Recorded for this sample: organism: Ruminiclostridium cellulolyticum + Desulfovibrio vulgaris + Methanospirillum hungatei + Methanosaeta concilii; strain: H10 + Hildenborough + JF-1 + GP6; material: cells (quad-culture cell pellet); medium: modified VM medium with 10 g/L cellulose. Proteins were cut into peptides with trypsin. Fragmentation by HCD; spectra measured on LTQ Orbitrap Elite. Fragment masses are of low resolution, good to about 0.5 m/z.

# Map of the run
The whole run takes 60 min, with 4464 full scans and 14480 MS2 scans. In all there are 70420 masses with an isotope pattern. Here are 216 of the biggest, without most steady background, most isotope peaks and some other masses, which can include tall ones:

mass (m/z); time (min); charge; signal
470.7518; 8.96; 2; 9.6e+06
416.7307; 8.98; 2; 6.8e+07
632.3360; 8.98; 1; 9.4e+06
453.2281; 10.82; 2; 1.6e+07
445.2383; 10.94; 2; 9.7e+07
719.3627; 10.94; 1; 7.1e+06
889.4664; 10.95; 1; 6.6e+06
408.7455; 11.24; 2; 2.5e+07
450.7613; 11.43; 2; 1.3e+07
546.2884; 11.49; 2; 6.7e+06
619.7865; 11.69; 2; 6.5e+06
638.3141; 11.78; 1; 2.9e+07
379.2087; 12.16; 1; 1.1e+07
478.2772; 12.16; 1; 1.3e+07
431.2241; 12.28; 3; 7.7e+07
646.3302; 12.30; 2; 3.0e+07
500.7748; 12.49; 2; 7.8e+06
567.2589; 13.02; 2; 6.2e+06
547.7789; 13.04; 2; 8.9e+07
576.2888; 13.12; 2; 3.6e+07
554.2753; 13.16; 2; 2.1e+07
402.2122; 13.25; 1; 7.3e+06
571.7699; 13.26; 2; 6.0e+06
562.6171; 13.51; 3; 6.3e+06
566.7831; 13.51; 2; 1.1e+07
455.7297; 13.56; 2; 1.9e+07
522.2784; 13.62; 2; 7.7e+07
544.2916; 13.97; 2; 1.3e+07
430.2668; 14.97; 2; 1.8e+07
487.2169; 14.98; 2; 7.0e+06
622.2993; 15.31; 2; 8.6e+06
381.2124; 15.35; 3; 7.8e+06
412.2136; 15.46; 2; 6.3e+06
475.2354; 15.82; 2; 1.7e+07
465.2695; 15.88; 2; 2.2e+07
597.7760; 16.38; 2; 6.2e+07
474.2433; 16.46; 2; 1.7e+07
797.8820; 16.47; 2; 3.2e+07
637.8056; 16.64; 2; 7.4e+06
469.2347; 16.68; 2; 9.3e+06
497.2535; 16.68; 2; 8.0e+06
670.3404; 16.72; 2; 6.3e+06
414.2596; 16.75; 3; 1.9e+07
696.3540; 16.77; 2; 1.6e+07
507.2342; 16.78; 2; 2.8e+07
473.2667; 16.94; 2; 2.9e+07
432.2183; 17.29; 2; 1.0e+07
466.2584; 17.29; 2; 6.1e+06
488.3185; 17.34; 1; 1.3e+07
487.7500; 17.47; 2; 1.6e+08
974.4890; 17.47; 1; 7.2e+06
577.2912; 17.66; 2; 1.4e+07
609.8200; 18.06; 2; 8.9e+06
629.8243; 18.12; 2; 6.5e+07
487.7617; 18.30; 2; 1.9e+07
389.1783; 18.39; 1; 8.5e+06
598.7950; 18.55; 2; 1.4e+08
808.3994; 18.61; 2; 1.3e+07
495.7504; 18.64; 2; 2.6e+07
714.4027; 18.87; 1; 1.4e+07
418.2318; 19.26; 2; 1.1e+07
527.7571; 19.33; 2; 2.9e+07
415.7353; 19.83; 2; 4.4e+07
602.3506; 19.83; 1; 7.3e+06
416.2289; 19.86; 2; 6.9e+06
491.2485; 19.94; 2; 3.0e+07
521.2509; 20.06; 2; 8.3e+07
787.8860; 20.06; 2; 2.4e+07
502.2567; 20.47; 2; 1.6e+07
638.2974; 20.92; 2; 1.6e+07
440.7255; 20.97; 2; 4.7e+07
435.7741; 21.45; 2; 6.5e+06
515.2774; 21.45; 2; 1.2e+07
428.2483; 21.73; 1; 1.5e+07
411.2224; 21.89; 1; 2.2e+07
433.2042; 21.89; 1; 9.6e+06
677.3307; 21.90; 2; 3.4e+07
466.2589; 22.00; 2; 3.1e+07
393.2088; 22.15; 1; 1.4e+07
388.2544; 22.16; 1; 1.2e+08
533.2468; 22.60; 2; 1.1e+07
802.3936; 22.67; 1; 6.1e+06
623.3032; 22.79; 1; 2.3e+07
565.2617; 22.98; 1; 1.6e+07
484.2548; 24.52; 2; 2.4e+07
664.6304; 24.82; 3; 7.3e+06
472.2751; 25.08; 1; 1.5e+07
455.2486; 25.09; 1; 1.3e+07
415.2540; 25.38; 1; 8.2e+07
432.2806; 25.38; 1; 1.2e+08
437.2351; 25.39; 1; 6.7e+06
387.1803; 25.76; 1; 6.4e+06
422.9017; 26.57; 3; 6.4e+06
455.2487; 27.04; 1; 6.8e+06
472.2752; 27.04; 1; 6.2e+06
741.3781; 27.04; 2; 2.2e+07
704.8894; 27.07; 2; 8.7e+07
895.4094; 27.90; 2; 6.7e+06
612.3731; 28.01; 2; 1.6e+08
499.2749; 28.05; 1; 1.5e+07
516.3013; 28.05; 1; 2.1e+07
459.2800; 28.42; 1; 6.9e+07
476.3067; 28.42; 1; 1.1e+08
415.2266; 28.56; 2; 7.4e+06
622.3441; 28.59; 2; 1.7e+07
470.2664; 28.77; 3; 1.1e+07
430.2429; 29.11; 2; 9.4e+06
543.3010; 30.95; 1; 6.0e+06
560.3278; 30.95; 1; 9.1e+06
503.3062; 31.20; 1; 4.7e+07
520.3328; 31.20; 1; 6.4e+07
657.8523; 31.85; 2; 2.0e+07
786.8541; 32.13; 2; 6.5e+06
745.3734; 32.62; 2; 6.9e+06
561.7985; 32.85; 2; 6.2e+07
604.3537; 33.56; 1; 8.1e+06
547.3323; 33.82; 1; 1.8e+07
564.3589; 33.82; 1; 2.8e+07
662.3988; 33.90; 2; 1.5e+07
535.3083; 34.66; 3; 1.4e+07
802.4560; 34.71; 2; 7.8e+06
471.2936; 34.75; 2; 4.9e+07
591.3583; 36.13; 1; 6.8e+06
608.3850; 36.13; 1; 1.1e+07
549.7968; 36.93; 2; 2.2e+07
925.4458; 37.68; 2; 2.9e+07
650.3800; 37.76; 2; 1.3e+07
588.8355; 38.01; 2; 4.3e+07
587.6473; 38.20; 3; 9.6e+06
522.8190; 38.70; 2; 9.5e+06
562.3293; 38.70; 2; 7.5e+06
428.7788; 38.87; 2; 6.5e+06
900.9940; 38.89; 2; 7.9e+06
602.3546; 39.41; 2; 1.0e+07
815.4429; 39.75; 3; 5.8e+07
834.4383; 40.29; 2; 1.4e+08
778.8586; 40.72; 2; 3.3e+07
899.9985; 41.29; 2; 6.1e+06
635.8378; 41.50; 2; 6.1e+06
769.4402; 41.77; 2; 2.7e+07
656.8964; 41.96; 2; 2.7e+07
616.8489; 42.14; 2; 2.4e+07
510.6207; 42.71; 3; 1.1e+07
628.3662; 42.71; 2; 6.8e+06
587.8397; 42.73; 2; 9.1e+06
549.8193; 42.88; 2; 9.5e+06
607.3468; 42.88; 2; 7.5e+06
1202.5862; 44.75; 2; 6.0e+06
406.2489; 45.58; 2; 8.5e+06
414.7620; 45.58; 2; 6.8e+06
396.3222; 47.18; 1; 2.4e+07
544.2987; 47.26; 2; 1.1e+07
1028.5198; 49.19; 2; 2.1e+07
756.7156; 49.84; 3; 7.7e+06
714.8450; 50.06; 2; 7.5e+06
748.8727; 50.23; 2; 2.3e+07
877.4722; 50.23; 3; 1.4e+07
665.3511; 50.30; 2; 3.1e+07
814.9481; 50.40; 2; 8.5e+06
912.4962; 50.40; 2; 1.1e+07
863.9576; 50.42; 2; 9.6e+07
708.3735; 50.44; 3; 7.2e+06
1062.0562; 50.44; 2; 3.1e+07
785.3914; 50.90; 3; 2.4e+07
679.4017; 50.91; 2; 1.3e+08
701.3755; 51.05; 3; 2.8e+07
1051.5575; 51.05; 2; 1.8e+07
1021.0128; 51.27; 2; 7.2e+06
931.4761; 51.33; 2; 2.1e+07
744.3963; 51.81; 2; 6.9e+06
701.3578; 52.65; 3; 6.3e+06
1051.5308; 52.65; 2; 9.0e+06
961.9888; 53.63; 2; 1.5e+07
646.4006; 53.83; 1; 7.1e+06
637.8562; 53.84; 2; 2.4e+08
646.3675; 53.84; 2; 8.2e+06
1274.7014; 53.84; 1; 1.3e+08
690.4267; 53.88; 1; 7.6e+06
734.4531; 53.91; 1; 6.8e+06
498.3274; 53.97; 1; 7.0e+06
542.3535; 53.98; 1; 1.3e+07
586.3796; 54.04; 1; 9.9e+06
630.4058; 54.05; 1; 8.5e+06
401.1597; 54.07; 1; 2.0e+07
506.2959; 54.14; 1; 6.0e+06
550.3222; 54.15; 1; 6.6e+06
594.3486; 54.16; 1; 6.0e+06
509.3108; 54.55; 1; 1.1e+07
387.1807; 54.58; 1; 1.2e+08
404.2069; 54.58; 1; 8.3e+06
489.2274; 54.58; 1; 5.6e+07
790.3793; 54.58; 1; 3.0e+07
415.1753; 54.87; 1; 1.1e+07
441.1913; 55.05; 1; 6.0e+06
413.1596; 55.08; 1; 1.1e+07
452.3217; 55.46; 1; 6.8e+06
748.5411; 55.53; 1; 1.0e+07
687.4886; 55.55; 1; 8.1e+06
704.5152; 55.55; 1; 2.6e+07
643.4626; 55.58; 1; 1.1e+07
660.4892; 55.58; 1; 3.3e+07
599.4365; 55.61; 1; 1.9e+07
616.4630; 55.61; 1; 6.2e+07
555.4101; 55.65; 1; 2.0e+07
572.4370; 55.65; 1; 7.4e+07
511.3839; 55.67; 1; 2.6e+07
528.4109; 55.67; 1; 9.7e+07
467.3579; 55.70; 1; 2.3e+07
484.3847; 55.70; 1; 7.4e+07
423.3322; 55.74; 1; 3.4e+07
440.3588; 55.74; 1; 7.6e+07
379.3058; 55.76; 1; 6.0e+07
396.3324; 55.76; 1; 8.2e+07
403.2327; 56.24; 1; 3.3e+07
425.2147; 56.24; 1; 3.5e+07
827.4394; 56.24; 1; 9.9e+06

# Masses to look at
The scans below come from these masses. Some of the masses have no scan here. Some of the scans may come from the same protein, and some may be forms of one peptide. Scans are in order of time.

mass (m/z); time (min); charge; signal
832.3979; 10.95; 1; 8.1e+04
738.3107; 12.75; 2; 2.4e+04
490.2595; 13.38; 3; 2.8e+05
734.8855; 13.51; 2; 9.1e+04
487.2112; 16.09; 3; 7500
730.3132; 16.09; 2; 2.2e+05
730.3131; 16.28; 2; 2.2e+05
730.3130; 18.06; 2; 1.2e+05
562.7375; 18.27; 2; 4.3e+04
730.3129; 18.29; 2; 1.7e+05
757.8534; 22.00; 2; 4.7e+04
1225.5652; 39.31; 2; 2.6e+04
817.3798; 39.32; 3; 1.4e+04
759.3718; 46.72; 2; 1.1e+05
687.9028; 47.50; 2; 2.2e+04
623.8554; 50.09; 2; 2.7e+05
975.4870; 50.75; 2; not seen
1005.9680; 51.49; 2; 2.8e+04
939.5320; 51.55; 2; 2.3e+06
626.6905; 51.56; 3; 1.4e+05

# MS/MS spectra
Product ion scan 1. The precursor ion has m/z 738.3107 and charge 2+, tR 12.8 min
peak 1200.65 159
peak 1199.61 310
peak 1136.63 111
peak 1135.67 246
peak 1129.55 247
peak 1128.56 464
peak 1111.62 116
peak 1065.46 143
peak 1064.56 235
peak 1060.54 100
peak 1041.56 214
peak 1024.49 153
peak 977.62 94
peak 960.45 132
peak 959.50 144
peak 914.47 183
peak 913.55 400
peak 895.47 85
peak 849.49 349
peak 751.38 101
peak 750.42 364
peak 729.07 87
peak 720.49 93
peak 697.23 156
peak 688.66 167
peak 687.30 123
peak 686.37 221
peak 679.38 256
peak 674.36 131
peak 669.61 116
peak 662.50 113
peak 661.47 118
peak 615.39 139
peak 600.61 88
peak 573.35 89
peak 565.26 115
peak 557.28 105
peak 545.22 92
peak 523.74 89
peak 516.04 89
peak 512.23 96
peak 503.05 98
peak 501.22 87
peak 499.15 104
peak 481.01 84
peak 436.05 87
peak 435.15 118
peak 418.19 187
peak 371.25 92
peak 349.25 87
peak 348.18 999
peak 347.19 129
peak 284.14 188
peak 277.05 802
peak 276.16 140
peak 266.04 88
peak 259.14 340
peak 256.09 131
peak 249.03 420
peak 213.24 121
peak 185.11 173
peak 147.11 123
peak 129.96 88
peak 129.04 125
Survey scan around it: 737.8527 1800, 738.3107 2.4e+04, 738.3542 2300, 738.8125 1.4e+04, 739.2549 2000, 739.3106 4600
Top hit: M[+15.9949]EASQYANM[+15.9949]AAEK
Confidence in the match: very high
Source protein: ABC transporter related (Ccel_1177, B8I034)
Annotated peaks: 147.11: y1, 276.16: y2, 347.19: y3, 565.26: y5, 679.38: y6, 750.42: y7, 913.55: y8, 1041.56: y9, 1128.56: y10, 1199.61: y11, 277.05: b2, 348.18: b3, 435.15: b4, 895.47: y8-H2O, 1024.49: y9-NH3, 259.14: b2-H2O, 545.22: b5-H2O, 249.03: a2, 418.19: y4 or b4-NH3, 751.38: y7 iso1, 914.47: y8 iso1, 1200.65: y11 iso1

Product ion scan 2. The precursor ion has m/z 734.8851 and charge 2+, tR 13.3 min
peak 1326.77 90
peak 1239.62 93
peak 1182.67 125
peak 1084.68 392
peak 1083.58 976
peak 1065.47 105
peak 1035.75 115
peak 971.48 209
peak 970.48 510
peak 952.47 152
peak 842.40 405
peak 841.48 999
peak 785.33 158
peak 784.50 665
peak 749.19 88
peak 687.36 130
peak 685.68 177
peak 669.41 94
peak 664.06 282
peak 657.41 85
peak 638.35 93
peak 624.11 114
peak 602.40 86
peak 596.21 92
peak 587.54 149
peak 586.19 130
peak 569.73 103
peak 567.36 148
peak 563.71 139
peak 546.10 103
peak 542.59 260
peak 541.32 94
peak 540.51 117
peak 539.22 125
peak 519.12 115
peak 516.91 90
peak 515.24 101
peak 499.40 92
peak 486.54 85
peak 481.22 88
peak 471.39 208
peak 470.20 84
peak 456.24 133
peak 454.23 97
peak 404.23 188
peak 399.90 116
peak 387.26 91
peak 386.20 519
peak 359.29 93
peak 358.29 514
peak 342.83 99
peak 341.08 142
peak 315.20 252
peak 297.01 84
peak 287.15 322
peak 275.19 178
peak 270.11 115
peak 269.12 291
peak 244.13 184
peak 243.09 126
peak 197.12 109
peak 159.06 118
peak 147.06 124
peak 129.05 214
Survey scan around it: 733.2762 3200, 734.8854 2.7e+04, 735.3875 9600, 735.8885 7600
Top hit: AASGVLEGPPADEKK
Confidence in the match: very high
Source protein: Glucanase (Ccel_1249, B8I0N0)
Annotated peaks: 147.06: y1, 275.19: y2, 404.23: y3, 687.36: y6, 784.50: y7, 841.48: y8, 970.48: y9, 1083.58: y10, 542.59: y10++, 1182.67: y11, 1239.62: y12, 1326.77: y13, 664.06: y13++, 287.15: b4, 386.20: b5, 499.40: b6, 1065.47: b12, 669.41: y6-H2O, 952.47: y9-H2O, 269.12: b4-H2O, 481.22: b6-H2O, 358.29: a5, 471.39: a6, 657.41: a8, 785.33: y7 iso1, 842.40: y8 iso1, 971.48: y9 iso1, 1084.68: y10 iso1

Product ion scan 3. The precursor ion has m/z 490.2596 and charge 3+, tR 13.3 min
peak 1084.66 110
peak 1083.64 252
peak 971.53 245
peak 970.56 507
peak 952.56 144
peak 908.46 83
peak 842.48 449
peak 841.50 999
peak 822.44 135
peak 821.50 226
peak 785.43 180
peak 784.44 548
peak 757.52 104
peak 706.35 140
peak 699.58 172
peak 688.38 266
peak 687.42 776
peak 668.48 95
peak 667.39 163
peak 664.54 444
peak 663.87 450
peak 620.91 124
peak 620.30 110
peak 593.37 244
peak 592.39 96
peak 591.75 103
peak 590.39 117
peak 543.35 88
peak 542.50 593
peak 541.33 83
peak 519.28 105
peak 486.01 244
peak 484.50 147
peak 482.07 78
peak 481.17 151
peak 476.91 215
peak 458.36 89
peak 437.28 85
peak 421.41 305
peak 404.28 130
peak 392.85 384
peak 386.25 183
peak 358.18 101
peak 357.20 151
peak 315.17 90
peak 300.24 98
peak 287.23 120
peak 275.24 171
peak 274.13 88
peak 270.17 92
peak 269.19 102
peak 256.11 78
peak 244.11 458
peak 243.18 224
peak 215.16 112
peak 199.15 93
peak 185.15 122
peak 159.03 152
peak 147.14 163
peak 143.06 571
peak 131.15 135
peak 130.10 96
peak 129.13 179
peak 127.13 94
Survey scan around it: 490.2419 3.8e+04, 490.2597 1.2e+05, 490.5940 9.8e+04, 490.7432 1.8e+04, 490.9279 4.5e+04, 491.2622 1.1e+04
The same neutral mass as scan 2, in a different charge state and at about the same time. The peaks in common include scan 2's y3, y6, y7, y8, y9, y10, y10++ and y13++.
Top hit: AASGVLEGPPADEKK
Confidence in the match: very high
Source protein: Glucanase (Ccel_1249, B8I0N0)
Annotated peaks: 147.14: y1, 275.24: y2, 404.28: y3, 519.28: y4, 590.39: y5, 687.42: y6, 784.44: y7, 392.85: y7++, 841.50: y8, 421.41: y8++, 970.56: y9, 486.01: y9++, 1083.64: y10, 542.50: y10++, 591.75: y11++, 620.30: y12++, 663.87: y13++, 699.58: y14++, 143.06: b2, 287.23: b4, 386.25: b5, 129.13: y1-H2O, 256.11: y7-H2O+++, 952.56: y9-H2O, 476.91: y9-H2O++, 269.19: b4-H2O, 667.39: b8-H2O, 484.50: parent-H2O+++, 688.38: y6 iso1, 785.43: y7 iso1, 842.48: y8 iso1, 971.53: y9 iso1, 1084.66: y10 iso1

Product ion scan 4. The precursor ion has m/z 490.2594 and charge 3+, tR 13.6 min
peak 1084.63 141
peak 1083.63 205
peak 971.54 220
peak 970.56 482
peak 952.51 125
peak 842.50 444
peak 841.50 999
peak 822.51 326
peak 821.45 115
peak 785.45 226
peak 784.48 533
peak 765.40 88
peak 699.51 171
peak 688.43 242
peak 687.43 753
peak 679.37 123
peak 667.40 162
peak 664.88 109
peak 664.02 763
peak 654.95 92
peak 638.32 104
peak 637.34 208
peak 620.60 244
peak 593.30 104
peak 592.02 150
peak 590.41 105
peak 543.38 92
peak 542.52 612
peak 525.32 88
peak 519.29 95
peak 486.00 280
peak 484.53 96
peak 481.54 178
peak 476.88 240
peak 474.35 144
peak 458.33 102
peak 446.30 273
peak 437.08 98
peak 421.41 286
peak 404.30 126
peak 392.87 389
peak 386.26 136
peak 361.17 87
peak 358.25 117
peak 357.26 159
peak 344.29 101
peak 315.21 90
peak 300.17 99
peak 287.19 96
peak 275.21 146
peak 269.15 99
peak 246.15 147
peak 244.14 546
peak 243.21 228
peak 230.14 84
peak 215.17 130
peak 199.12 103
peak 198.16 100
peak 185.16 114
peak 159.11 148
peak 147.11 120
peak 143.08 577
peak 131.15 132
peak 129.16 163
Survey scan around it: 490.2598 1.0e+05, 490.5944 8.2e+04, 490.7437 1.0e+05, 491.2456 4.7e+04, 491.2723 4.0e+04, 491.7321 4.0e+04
The same precursor as scan 3 and at about the same time. The peaks in common include that scan's y9, y9++, y10, y10++, y11++, y12++, y13++ and y14++.
Top hit: AASGVLEGPPADEKK
Confidence in the match: very high
Source protein: Glucanase (Ccel_1249, B8I0N0)
Annotated peaks: 147.11: y1, 275.21: y2, 404.30: y3, 519.29: y4, 590.41: y5, 687.43: y6, 344.29: y6++, 784.48: y7, 392.87: y7++, 841.50: y8, 421.41: y8++, 970.56: y9, 486.00: y9++, 1083.63: y10, 542.52: y10++, 592.02: y11++, 620.60: y12++, 664.02: y13++, 699.51: y14++, 143.08: b2, 230.14: b3, 287.19: b4, 386.26: b5, 129.16: y1-H2O, 269.15: b4-H2O, 667.40: b8-H2O, 484.53: parent-H2O+++, 688.43: y6 iso1, 785.45: y7 iso1, 842.50: y8 iso1, 971.54: y9 iso1, 1084.63: y10 iso1

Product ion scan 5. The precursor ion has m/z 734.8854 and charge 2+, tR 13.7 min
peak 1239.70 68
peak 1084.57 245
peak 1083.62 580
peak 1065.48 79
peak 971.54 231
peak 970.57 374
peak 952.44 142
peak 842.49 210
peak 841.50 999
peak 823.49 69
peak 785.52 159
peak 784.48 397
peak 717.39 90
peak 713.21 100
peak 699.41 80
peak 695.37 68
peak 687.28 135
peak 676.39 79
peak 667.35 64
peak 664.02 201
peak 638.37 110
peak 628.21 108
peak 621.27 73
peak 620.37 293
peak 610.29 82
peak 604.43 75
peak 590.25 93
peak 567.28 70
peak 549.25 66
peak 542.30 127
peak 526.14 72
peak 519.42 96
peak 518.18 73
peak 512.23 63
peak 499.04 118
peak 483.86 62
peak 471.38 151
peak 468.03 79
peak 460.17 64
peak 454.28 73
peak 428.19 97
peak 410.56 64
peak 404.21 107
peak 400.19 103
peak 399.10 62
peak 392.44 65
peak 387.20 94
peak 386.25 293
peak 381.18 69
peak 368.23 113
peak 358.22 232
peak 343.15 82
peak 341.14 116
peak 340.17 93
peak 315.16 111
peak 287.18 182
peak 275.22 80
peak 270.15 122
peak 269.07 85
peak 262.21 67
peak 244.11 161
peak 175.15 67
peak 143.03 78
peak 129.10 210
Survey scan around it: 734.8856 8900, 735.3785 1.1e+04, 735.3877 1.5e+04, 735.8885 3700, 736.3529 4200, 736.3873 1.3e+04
The same neutral mass as scan 4, in a different charge state and at about the same time. The peaks in common include scan 4's y7, y8, y9, y10, y10++, y12++, y13++ and y14++.
Top hit: AASGVLEGPPADEKK
Confidence in the match: very high
Source protein: Glucanase (Ccel_1249, B8I0N0)
Annotated peaks: 275.22: y2, 404.21: y3, 519.42: y4, 590.25: y5, 687.28: y6, 784.48: y7, 841.50: y8, 970.57: y9, 1083.62: y10, 542.30: y10++, 1239.70: y12, 620.37: y12++, 664.02: y13++, 699.41: y14++, 143.03: b2, 287.18: b4, 386.25: b5, 1065.48: b12, 129.10: y1-H2O, 823.49: y8-H2O, 952.44: y9-H2O, 270.15: b4-NH3, 368.23: b5-H2O, 610.29: b7-H2O, 667.35: b8-H2O, 358.22: a5, 471.38: a6, 387.20: b5 iso1, 785.52: y7 iso1, 842.49: y8 iso1, 971.54: y9 iso1, 1084.57: y10 iso1

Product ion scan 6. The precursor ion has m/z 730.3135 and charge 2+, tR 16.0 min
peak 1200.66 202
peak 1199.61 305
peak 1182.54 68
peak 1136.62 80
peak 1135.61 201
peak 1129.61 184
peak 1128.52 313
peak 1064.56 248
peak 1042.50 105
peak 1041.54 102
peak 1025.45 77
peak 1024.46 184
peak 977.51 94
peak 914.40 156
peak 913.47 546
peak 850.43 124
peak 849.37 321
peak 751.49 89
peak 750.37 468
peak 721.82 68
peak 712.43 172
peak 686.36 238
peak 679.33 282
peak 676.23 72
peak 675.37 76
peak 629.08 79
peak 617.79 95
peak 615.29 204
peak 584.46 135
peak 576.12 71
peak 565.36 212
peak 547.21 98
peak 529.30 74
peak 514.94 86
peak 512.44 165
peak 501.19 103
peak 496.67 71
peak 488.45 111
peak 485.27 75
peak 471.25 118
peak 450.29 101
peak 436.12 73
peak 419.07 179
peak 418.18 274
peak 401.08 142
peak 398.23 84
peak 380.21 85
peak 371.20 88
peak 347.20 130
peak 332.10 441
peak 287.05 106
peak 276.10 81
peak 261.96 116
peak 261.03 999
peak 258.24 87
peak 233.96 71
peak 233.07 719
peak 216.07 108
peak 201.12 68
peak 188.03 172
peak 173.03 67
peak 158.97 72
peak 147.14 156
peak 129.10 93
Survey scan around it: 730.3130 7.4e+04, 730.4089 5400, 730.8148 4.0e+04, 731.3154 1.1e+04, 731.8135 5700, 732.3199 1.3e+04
Against scan 1, the neutral mass is about 15.99 Da lighter. Shared peaks include scan 1's y3, y5, y6, y7, y8, y9, y10 and y11. Moved by the same mass: that scan's b2 to 261.03, b3 to 332.10.
Top hit: MEASQYANM[+15.9949]AAEK
Confidence in the match: very high
Source protein: ABC transporter related (Ccel_1177, B8I034)
Annotated peaks: 147.14: y1, 276.10: y2, 347.20: y3, 418.18: y4, 565.36: y5, 679.33: y6, 750.37: y7, 913.47: y8, 1041.54: y9, 1128.52: y10, 1199.61: y11, 261.03: b2, 332.10: b3, 547.21: b5, 1042.50: b9, 129.10: y1-H2O, 258.24: y2-H2O, 512.44: y9-H2O++, 1182.54: y11-NH3, 401.08: b4-H2O, 529.30: b5-H2O, 233.07: a2, 1024.46: y9-NH3 or b9-H2O, 751.49: y7 iso1, 914.40: y8 iso1, 1129.61: y10 iso1, 1200.66: y11 iso1

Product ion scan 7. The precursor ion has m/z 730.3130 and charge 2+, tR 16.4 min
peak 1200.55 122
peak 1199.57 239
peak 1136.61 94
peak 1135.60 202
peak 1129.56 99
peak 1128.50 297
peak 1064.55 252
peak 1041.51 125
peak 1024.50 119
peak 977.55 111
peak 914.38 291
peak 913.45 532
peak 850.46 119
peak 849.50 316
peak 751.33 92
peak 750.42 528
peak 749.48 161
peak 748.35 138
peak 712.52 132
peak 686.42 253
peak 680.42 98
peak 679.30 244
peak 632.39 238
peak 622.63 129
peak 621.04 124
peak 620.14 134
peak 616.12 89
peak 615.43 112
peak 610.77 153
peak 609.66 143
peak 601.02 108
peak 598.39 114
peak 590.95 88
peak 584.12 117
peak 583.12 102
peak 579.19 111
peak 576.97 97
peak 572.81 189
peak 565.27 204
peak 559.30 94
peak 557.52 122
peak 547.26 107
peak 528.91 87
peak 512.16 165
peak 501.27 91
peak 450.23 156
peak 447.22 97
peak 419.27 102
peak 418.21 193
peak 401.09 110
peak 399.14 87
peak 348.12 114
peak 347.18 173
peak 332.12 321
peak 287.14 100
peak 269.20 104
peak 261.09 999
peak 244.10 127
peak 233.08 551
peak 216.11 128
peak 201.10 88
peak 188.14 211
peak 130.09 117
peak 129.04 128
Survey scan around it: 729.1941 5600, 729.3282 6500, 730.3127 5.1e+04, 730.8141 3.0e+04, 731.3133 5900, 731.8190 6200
The same precursor as scan 6 and at about the same time. Shared peaks include scan 6's y4, y5, y6, y7, y8, y9, y10 and y11.
Top hit: MEASQYANM[+15.9949]AAEK
Confidence in the match: very high
Source protein: ABC transporter related (Ccel_1177, B8I034)
Annotated peaks: 347.18: y3, 418.21: y4, 565.27: y5, 679.30: y6, 750.42: y7, 913.45: y8, 1041.51: y9, 1128.50: y10, 1199.57: y11, 261.09: b2, 332.12: b3, 547.26: b5, 129.04: y1-H2O, 401.09: b4-H2O, 233.08: a2, 680.42: y6 iso1, 751.33: y7 iso1, 914.38: y8 iso1, 1129.56: y10 iso1, 1200.55: y11 iso1

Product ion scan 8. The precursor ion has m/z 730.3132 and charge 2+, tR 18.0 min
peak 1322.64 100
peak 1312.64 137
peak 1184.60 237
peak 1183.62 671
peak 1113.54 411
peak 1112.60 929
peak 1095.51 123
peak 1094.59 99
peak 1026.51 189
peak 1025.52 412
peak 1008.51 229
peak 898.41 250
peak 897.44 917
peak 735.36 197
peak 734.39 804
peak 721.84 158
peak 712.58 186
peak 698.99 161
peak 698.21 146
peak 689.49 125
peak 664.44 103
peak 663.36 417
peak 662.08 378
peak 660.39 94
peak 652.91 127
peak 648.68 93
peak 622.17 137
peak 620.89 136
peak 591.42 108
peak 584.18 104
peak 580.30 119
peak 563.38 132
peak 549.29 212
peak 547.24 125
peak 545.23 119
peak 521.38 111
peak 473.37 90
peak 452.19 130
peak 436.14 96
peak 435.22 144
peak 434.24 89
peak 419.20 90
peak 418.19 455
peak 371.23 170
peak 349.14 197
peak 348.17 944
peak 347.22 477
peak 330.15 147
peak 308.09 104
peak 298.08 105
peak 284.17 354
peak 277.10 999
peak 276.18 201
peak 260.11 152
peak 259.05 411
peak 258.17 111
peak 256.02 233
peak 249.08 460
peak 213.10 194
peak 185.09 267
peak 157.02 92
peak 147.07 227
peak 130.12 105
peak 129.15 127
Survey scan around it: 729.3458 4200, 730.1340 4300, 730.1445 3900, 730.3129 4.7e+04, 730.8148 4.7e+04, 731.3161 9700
Same precursor as scan 6, but 2 min later. A modification may sit on another residue here, which would move the fragments between the two sites. Recurring here: that scan's y1, y2, y3 and y4.
Top hit: M[+15.9949]EASQYANMAAEK
Confidence in the match: very high
Source protein: ABC transporter related (Ccel_1177, B8I034)
Annotated peaks: 147.07: y1, 276.18: y2, 347.22: y3, 418.19: y4, 549.29: y5, 663.36: y6, 734.39: y7, 897.44: y8, 1025.52: y9, 1112.60: y10, 1183.62: y11, 1312.64: y12, 277.10: b2, 348.17: b3, 435.22: b4, 563.38: b5, 129.15: y1-H2O, 258.17: y2-H2O, 1008.51: y9-NH3, 259.05: b2-H2O, 545.23: b5-H2O, 249.08: a2, 330.15: b3-H2O or y3-NH3, 1095.51: b10-H2O or y10-NH3, 419.20: y4 iso1, 664.44: y6 iso1, 735.36: y7 iso1, 898.41: y8 iso1, 1026.51: y9 iso1

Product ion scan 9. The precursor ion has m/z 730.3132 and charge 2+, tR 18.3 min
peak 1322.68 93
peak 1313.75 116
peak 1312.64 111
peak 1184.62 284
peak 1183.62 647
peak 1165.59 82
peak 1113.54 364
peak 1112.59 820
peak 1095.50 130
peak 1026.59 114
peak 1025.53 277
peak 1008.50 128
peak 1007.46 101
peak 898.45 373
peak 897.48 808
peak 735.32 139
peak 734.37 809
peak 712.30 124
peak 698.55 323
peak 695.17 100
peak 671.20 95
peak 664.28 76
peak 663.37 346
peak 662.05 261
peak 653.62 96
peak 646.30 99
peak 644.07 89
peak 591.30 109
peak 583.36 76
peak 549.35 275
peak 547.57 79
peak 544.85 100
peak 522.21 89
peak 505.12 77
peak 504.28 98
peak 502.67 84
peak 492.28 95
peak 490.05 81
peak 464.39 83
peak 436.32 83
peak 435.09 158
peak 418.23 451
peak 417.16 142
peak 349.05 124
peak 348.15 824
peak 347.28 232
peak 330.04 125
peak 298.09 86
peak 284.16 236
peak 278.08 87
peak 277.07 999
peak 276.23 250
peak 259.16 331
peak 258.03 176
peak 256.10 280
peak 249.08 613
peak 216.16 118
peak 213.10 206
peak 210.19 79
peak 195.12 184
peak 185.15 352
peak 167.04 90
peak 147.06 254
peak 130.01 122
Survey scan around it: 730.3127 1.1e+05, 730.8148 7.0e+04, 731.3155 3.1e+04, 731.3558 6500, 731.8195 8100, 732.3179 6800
Same precursor as scan 8 and at about the same time. Recurring here: scan 8's y5, y6, y7, y8, y9, y10, y11 and y12.
Top hit: M[+15.9949]EASQYANMAAEK
Confidence in the match: very high
Source protein: ABC transporter related (Ccel_1177, B8I034)
Annotated peaks: 147.06: y1, 276.23: y2, 347.28: y3, 418.23: y4, 549.35: y5, 663.37: y6, 734.37: y7, 897.48: y8, 1025.53: y9, 1112.59: y10, 1183.62: y11, 1312.64: y12, 277.07: b2, 348.15: b3, 435.09: b4, 1008.50: y9-NH3, 1165.59: y11-H2O, 583.36: y11-H2O++, 259.16: b2-H2O, 417.16: b4-H2O, 249.08: a2, 1095.50: b10-H2O or y10-NH3, 664.28: y6 iso1, 735.32: y7 iso1, 898.45: y8 iso1, 1026.59: y9 iso1

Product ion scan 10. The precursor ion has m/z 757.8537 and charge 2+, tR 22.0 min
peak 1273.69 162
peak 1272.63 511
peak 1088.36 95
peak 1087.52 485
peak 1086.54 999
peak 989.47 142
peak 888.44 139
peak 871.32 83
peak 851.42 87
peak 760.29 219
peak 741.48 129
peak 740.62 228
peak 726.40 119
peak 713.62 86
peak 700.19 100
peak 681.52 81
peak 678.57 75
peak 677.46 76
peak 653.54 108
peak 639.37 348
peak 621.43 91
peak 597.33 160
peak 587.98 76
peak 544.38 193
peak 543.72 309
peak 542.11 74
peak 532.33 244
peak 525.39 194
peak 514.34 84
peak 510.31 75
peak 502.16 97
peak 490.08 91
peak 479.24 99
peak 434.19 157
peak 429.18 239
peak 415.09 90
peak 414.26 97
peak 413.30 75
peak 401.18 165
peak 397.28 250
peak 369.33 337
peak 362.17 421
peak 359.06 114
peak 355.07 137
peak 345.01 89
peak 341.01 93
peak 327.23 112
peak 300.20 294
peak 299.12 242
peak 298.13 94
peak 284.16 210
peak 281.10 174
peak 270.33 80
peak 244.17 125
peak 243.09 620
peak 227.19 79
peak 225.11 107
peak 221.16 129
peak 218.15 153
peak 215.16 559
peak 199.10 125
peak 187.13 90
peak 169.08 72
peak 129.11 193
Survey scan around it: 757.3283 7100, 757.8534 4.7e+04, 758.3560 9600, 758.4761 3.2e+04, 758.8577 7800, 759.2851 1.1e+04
Top hit: IEGEPTQYYSEAK
Confidence in the match: very high
Source protein: Glucanase (Ccel_1249, B8I0N0)
Annotated peaks: 218.15: y2, 434.19: y4, 597.33: y5, 760.29: y6, 888.44: y7, 989.47: y8, 1086.54: y9, 543.72: y9++, 1272.63: y11, 243.09: b2, 300.20: b3, 429.18: b4, 129.11: y1-H2O, 225.11: b2-H2O, 215.16: a2, 401.18: a4, 1087.52: y9 iso1, 1273.69: y11 iso1

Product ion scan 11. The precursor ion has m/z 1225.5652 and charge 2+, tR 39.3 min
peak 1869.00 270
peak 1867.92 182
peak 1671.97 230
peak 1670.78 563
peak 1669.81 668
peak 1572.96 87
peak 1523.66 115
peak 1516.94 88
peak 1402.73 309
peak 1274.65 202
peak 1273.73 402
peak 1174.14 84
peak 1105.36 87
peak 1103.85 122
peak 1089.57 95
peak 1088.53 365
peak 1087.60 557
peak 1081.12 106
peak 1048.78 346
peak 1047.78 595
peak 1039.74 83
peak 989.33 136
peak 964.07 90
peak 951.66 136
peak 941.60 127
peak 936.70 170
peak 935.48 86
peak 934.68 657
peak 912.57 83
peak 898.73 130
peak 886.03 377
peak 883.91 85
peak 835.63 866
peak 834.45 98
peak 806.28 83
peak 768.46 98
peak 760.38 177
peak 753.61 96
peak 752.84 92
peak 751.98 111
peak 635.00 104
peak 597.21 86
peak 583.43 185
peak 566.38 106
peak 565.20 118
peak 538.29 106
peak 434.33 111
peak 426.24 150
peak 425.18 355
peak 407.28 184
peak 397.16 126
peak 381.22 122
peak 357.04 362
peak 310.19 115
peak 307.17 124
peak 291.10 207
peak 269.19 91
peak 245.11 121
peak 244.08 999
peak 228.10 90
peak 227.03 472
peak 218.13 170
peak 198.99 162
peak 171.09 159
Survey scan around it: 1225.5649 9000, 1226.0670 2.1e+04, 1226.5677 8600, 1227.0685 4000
Compared with scan 10, the neutral mass is about 935.42 Da heavier. The peaks in common include that scan's y2, y4, y5 and y6.
Top hit: DQLPEPTPGIEGEPTQ[+0.9840]YYSEAK
Confidence in the match: high
Source protein: Glucanase (Ccel_1249, B8I0N0)
Annotated peaks: 218.13: y2, 434.33: y4, 597.21: y5, 760.38: y6, 1087.60: y9, 1273.73: y11, 1402.73: y12, 1572.96: y14, 1669.81: y15, 835.63: y15++, 886.03: y16++, 1867.92: y17, 934.68: y17++, 1047.78: y19++, 244.08: b2, 357.04: b3, 583.43: b5, 227.03: b2-NH3, 565.20: b5-H2O, 1088.53: y9 iso1, 1274.65: y11 iso1, 1670.78: y15 iso1

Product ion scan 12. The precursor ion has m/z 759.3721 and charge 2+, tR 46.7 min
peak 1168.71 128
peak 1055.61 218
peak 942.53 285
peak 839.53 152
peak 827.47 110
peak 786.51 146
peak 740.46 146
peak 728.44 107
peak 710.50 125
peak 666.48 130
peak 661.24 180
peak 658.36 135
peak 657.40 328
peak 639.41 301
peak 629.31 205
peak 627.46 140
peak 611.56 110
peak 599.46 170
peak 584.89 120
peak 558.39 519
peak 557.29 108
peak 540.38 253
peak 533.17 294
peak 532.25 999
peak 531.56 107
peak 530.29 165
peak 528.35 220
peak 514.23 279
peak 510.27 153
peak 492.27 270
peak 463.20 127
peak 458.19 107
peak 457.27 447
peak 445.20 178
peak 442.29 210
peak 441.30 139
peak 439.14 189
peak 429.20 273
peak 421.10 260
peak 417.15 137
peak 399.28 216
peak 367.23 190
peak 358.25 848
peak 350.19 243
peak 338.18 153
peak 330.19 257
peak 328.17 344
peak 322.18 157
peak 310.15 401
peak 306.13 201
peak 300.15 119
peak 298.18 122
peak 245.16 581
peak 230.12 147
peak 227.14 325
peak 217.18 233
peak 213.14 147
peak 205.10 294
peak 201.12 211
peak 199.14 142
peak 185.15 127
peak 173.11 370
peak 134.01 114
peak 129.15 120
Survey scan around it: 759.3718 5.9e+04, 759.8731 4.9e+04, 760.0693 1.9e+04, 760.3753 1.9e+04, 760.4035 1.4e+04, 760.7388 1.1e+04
Top hit: AEPFIVTVEPETAD
Confidence in the match: very high
Source protein: Transcriptional regulator, XRE family (Ccel_0495, B8I6I5)
Annotated peaks: 134.01: y1, 205.10: y2, 306.13: y3, 532.25: y5, 661.24: y6, 201.12: b2, 298.18: b3, 445.20: b4, 558.39: b5, 657.40: b6, 514.23: y5-H2O, 540.38: b5-H2O, 639.41: b6-H2O, 740.46: b7-H2O, 839.53: b8-H2O, 173.11: a2, 530.29: a5, 629.31: a6, 417.15: a4 or y4-H2O, 1055.61: y10-H2O or a10, 533.17: y5 iso1, 658.36: b6 iso1

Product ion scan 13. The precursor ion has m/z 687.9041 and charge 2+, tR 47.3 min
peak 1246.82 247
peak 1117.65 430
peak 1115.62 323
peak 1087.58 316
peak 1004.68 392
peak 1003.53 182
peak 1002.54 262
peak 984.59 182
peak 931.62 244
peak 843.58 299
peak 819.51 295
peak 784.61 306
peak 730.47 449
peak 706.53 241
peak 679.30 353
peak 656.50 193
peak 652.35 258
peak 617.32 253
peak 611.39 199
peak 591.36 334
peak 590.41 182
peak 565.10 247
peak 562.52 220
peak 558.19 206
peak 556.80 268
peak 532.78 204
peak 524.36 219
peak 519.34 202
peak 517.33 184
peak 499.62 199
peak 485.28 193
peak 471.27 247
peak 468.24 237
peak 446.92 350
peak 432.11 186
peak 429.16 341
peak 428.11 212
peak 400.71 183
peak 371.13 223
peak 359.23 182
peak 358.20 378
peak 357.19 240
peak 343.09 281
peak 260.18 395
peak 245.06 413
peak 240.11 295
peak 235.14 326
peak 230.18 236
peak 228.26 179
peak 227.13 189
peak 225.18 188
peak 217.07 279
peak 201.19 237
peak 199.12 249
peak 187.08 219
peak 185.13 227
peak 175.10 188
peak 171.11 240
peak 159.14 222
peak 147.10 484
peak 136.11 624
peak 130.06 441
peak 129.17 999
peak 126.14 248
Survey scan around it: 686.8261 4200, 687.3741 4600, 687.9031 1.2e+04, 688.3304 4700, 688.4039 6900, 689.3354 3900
Top hit: KEINAIDFALLK
Confidence in the match: very high
Source protein: Glucanase (Ccel_1249, B8I0N0)
Annotated peaks: 147.10: y1, 260.18: y2, 591.36: y5, 706.53: y6, 819.51: y7, 1004.68: y9, 1117.65: y10, 1246.82: y11, 371.13: b3, 485.28: b4, 931.62: b8, 1002.54: b9, 1115.62: b10, 129.17: y1-H2O, 240.11: b2-H2O, 468.24: b4-NH3, 652.35: b6-NH3, 984.59: b9-H2O, 230.18: a2, 679.30: parent-H2O++, 1003.53: b9 iso1

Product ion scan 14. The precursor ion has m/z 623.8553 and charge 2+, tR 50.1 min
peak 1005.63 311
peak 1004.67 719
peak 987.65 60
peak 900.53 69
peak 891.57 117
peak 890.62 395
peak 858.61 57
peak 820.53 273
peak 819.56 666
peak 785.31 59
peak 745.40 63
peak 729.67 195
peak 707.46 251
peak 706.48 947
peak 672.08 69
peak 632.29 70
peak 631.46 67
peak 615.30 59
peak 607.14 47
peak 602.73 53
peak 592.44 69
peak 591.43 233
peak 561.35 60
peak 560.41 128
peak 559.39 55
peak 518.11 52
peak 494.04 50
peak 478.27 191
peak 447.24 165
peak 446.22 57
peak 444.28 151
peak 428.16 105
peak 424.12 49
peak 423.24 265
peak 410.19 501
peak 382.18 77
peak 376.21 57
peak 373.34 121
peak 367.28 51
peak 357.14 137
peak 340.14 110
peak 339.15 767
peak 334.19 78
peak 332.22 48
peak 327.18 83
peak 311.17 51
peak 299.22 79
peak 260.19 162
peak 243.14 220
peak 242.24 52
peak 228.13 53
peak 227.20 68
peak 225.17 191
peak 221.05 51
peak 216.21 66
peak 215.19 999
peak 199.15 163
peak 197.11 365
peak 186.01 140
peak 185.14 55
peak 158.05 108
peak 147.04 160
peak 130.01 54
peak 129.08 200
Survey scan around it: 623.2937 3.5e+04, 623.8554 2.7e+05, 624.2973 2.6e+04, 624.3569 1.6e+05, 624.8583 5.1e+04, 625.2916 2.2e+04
Top hit: EINAIDFALLK
Confidence in the match: low
Close rivals: ELNAIDFALLK [low]
Source protein: Glucanase (Ccel_1249, B8I0N0)
Annotated peaks, taking the likeliest candidate: 147.04: y1, 260.19: y2, 373.34: y3, 444.28: y4, 591.43: y5, 706.48: y6, 819.56: y7, 890.62: y8, 1004.67: y9, 559.39: y10++, 243.14: b2, 357.14: b3, 428.16: b4, 129.08: y1-H2O, 242.24: y2-H2O, 225.17: b2-H2O, 339.15: b3-H2O, 785.31: b7-H2O, 215.19: a2, 410.19: b4-H2O or y7++, 592.44: y5 iso1, 707.46: y6 iso1, 820.53: y7 iso1, 891.57: y8 iso1, 1005.63: y9 iso1

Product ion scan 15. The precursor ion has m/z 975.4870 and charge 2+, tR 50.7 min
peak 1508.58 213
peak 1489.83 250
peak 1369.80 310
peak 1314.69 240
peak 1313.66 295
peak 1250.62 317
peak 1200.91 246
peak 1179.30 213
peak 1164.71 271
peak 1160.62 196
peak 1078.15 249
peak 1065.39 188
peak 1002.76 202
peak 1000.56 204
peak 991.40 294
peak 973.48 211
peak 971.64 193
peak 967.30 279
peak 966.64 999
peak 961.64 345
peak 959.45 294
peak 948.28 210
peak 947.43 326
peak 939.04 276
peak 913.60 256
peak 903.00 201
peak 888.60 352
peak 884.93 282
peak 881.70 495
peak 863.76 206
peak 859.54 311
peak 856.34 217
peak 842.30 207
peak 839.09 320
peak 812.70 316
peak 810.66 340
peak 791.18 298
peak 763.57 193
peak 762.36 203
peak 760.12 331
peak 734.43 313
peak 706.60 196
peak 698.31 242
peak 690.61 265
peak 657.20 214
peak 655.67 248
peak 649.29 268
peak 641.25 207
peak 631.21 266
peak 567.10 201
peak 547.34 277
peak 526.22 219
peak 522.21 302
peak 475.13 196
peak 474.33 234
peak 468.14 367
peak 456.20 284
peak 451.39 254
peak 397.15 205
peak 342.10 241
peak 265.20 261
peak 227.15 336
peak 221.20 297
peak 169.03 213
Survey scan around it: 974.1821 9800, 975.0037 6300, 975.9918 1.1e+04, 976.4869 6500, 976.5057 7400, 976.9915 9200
Top hit: unassigned

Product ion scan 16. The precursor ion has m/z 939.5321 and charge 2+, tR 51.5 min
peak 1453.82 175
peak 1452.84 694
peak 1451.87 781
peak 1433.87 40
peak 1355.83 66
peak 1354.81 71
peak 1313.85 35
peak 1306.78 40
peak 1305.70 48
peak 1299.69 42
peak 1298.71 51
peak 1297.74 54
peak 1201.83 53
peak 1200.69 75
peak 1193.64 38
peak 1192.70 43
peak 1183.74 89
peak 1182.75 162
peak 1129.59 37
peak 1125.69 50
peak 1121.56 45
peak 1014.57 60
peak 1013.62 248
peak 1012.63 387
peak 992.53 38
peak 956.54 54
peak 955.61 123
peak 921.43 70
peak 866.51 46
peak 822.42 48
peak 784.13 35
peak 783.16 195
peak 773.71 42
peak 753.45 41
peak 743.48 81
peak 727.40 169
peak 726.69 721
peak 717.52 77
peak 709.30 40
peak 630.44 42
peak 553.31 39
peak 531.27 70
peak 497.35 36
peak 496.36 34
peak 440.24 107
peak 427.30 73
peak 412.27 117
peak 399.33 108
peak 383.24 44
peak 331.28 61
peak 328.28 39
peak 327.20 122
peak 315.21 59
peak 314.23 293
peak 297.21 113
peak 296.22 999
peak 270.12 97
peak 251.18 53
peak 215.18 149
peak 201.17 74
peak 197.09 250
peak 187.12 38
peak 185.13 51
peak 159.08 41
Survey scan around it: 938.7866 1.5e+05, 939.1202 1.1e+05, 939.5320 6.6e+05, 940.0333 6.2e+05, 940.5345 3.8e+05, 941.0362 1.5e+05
Top hit: ITVLPGDGIGPDIVAEALK
Confidence in the match: very high
Source protein: 3-isopropylmalate dehydrogenase (leuB, B8I4G2)
Annotated peaks: 331.28: y3, 531.27: y5, 630.44: y6, 743.48: y7, 955.61: y9, 1012.63: y10, 1125.69: y11, 1182.75: y12, 1297.74: y13, 1354.81: y14, 1451.87: y15, 726.69: y15++, 783.16: y16++, 215.18: b2, 314.23: b3, 427.30: b4, 753.45: b8, 866.51: b9, 1433.87: y15-H2O, 197.09: b2-H2O, 296.22: b3-H2O, 187.12: a2, 399.33: a4, 496.36: a5, 956.54: y9 iso1, 1013.62: y10 iso1, 1183.74: y12 iso1, 1298.71: y13 iso1, 1355.83: y14 iso1, 1452.84: y15 iso1

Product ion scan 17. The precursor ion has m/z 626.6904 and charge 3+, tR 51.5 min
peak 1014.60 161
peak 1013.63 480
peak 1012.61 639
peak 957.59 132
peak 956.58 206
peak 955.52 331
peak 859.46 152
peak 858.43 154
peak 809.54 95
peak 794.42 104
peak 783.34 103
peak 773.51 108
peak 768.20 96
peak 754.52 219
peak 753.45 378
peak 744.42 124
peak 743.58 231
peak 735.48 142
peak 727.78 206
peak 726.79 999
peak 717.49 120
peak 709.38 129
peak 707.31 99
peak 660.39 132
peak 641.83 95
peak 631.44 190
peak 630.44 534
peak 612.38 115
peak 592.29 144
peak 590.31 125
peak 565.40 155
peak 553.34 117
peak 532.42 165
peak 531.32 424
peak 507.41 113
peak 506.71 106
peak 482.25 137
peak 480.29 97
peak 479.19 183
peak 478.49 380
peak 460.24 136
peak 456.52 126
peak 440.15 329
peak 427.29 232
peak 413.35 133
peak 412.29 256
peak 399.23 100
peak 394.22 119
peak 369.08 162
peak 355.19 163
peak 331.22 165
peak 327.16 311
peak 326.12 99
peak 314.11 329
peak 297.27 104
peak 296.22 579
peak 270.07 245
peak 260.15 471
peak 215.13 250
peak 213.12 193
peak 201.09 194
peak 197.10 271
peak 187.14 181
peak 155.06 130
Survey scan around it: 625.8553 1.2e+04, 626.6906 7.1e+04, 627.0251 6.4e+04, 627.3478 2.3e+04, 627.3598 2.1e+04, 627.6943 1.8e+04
Same neutral mass as scan 16, in a different charge state and at about the same time. The peaks in common include that scan's b8, y3, y5, y6, y7, y9, y10 and y15++.
Top hit: ITVLPGDGIGPDIVAEALK
Confidence in the match: very high
Source protein: 3-isopropylmalate dehydrogenase (leuB, B8I4G2)
Annotated peaks: 260.15: y2, 331.22: y3, 460.24: y4, 531.32: y5, 630.44: y6, 743.58: y7, 858.43: y8, 955.52: y9, 478.49: y9++, 1012.61: y10, 506.71: y10++, 726.79: y15++, 215.13: b2, 314.11: b3, 427.29: b4, 753.45: b8, 612.38: y6-H2O, 197.10: b2-H2O, 296.22: b3-H2O, 187.14: a2, 553.34: a6, 532.42: y5 iso1, 631.44: y6 iso1, 744.42: y7 iso1, 754.52: b8 iso1, 956.58: y9 iso1, 1013.63: y10 iso1

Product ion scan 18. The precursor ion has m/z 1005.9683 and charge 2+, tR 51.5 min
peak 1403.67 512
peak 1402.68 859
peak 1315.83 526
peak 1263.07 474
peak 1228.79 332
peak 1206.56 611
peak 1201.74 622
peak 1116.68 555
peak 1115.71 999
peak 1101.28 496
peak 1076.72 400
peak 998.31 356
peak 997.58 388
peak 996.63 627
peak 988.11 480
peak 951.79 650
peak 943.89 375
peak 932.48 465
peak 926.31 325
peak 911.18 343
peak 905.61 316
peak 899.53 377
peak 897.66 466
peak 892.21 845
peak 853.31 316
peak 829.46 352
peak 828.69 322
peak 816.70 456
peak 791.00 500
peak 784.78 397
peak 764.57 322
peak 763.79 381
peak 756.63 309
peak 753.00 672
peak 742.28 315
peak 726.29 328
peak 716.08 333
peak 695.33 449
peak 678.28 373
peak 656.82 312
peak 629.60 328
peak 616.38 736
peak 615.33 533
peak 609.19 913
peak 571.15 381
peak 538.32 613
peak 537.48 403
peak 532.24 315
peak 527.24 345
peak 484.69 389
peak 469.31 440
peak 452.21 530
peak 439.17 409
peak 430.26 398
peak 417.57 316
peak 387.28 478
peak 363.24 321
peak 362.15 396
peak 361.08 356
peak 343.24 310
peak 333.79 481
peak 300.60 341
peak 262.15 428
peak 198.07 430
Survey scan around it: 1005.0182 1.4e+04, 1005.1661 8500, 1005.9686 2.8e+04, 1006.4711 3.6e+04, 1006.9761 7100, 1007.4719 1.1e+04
Top hit: unknown

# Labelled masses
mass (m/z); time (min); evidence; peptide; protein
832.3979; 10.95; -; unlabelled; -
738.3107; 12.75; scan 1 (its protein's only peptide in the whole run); M[+15.9949]EASQYANM[+15.9949]AAEK; ABC transporter related (B8I034) (rests on one peptide)
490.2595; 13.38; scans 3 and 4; AASGVLEGPPADEKK; Glucanase (B8I0N0)
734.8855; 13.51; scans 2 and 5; AASGVLEGPPADEKK; Glucanase (B8I0N0)
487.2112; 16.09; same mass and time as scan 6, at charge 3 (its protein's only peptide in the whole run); MEASQYANM[+15.9949]AAEK; ABC transporter related (B8I034) (rests on one peptide)
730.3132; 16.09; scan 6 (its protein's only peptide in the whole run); MEASQYANM[+15.9949]AAEK; ABC transporter related (B8I034) (rests on one peptide)
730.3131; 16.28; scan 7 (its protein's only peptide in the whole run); MEASQYANM[+15.9949]AAEK; ABC transporter related (B8I034) (rests on one peptide)
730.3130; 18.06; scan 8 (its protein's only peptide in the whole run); M[+15.9949]EASQYANMAAEK; ABC transporter related (B8I034) (rests on one peptide)
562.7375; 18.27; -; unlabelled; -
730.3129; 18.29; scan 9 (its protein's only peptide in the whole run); M[+15.9949]EASQYANMAAEK; ABC transporter related (B8I034) (rests on one peptide)
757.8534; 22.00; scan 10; IEGEPTQYYSEAK; Glucanase (B8I0N0)
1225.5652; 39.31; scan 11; DQLPEPTPGIEGEPTQ[+0.9840]YYSEAK; Glucanase (B8I0N0)
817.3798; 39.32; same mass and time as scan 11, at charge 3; DQLPEPTPGIEGEPTQ[+0.9840]YYSEAK; Glucanase (B8I0N0)
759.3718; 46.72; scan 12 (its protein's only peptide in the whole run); AEPFIVTVEPETAD; Transcriptional regulator, XRE family (B8I6I5) (rests on one peptide)
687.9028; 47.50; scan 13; KEINAIDFALLK; Glucanase (B8I0N0)
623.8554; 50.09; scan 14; EINAIDFALLK (I or L uncertain); Glucanase (B8I0N0)
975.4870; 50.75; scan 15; unlabelled; -
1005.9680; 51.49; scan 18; unlabelled; -
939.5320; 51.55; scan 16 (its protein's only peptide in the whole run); ITVLPGDGIGPDIVAEALK; leuB (rests on one peptide)
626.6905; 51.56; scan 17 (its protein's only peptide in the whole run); ITVLPGDGIGPDIVAEALK; leuB (rests on one peptide)

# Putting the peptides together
- Scans 2, 3, 4, 5, 10, 11, 13 and 14: 5 peptides of Glucanase (Ccel_1249, B8I0N0). These scans cover residues 390-404, 460-481 and 636-647 of its 686 residues.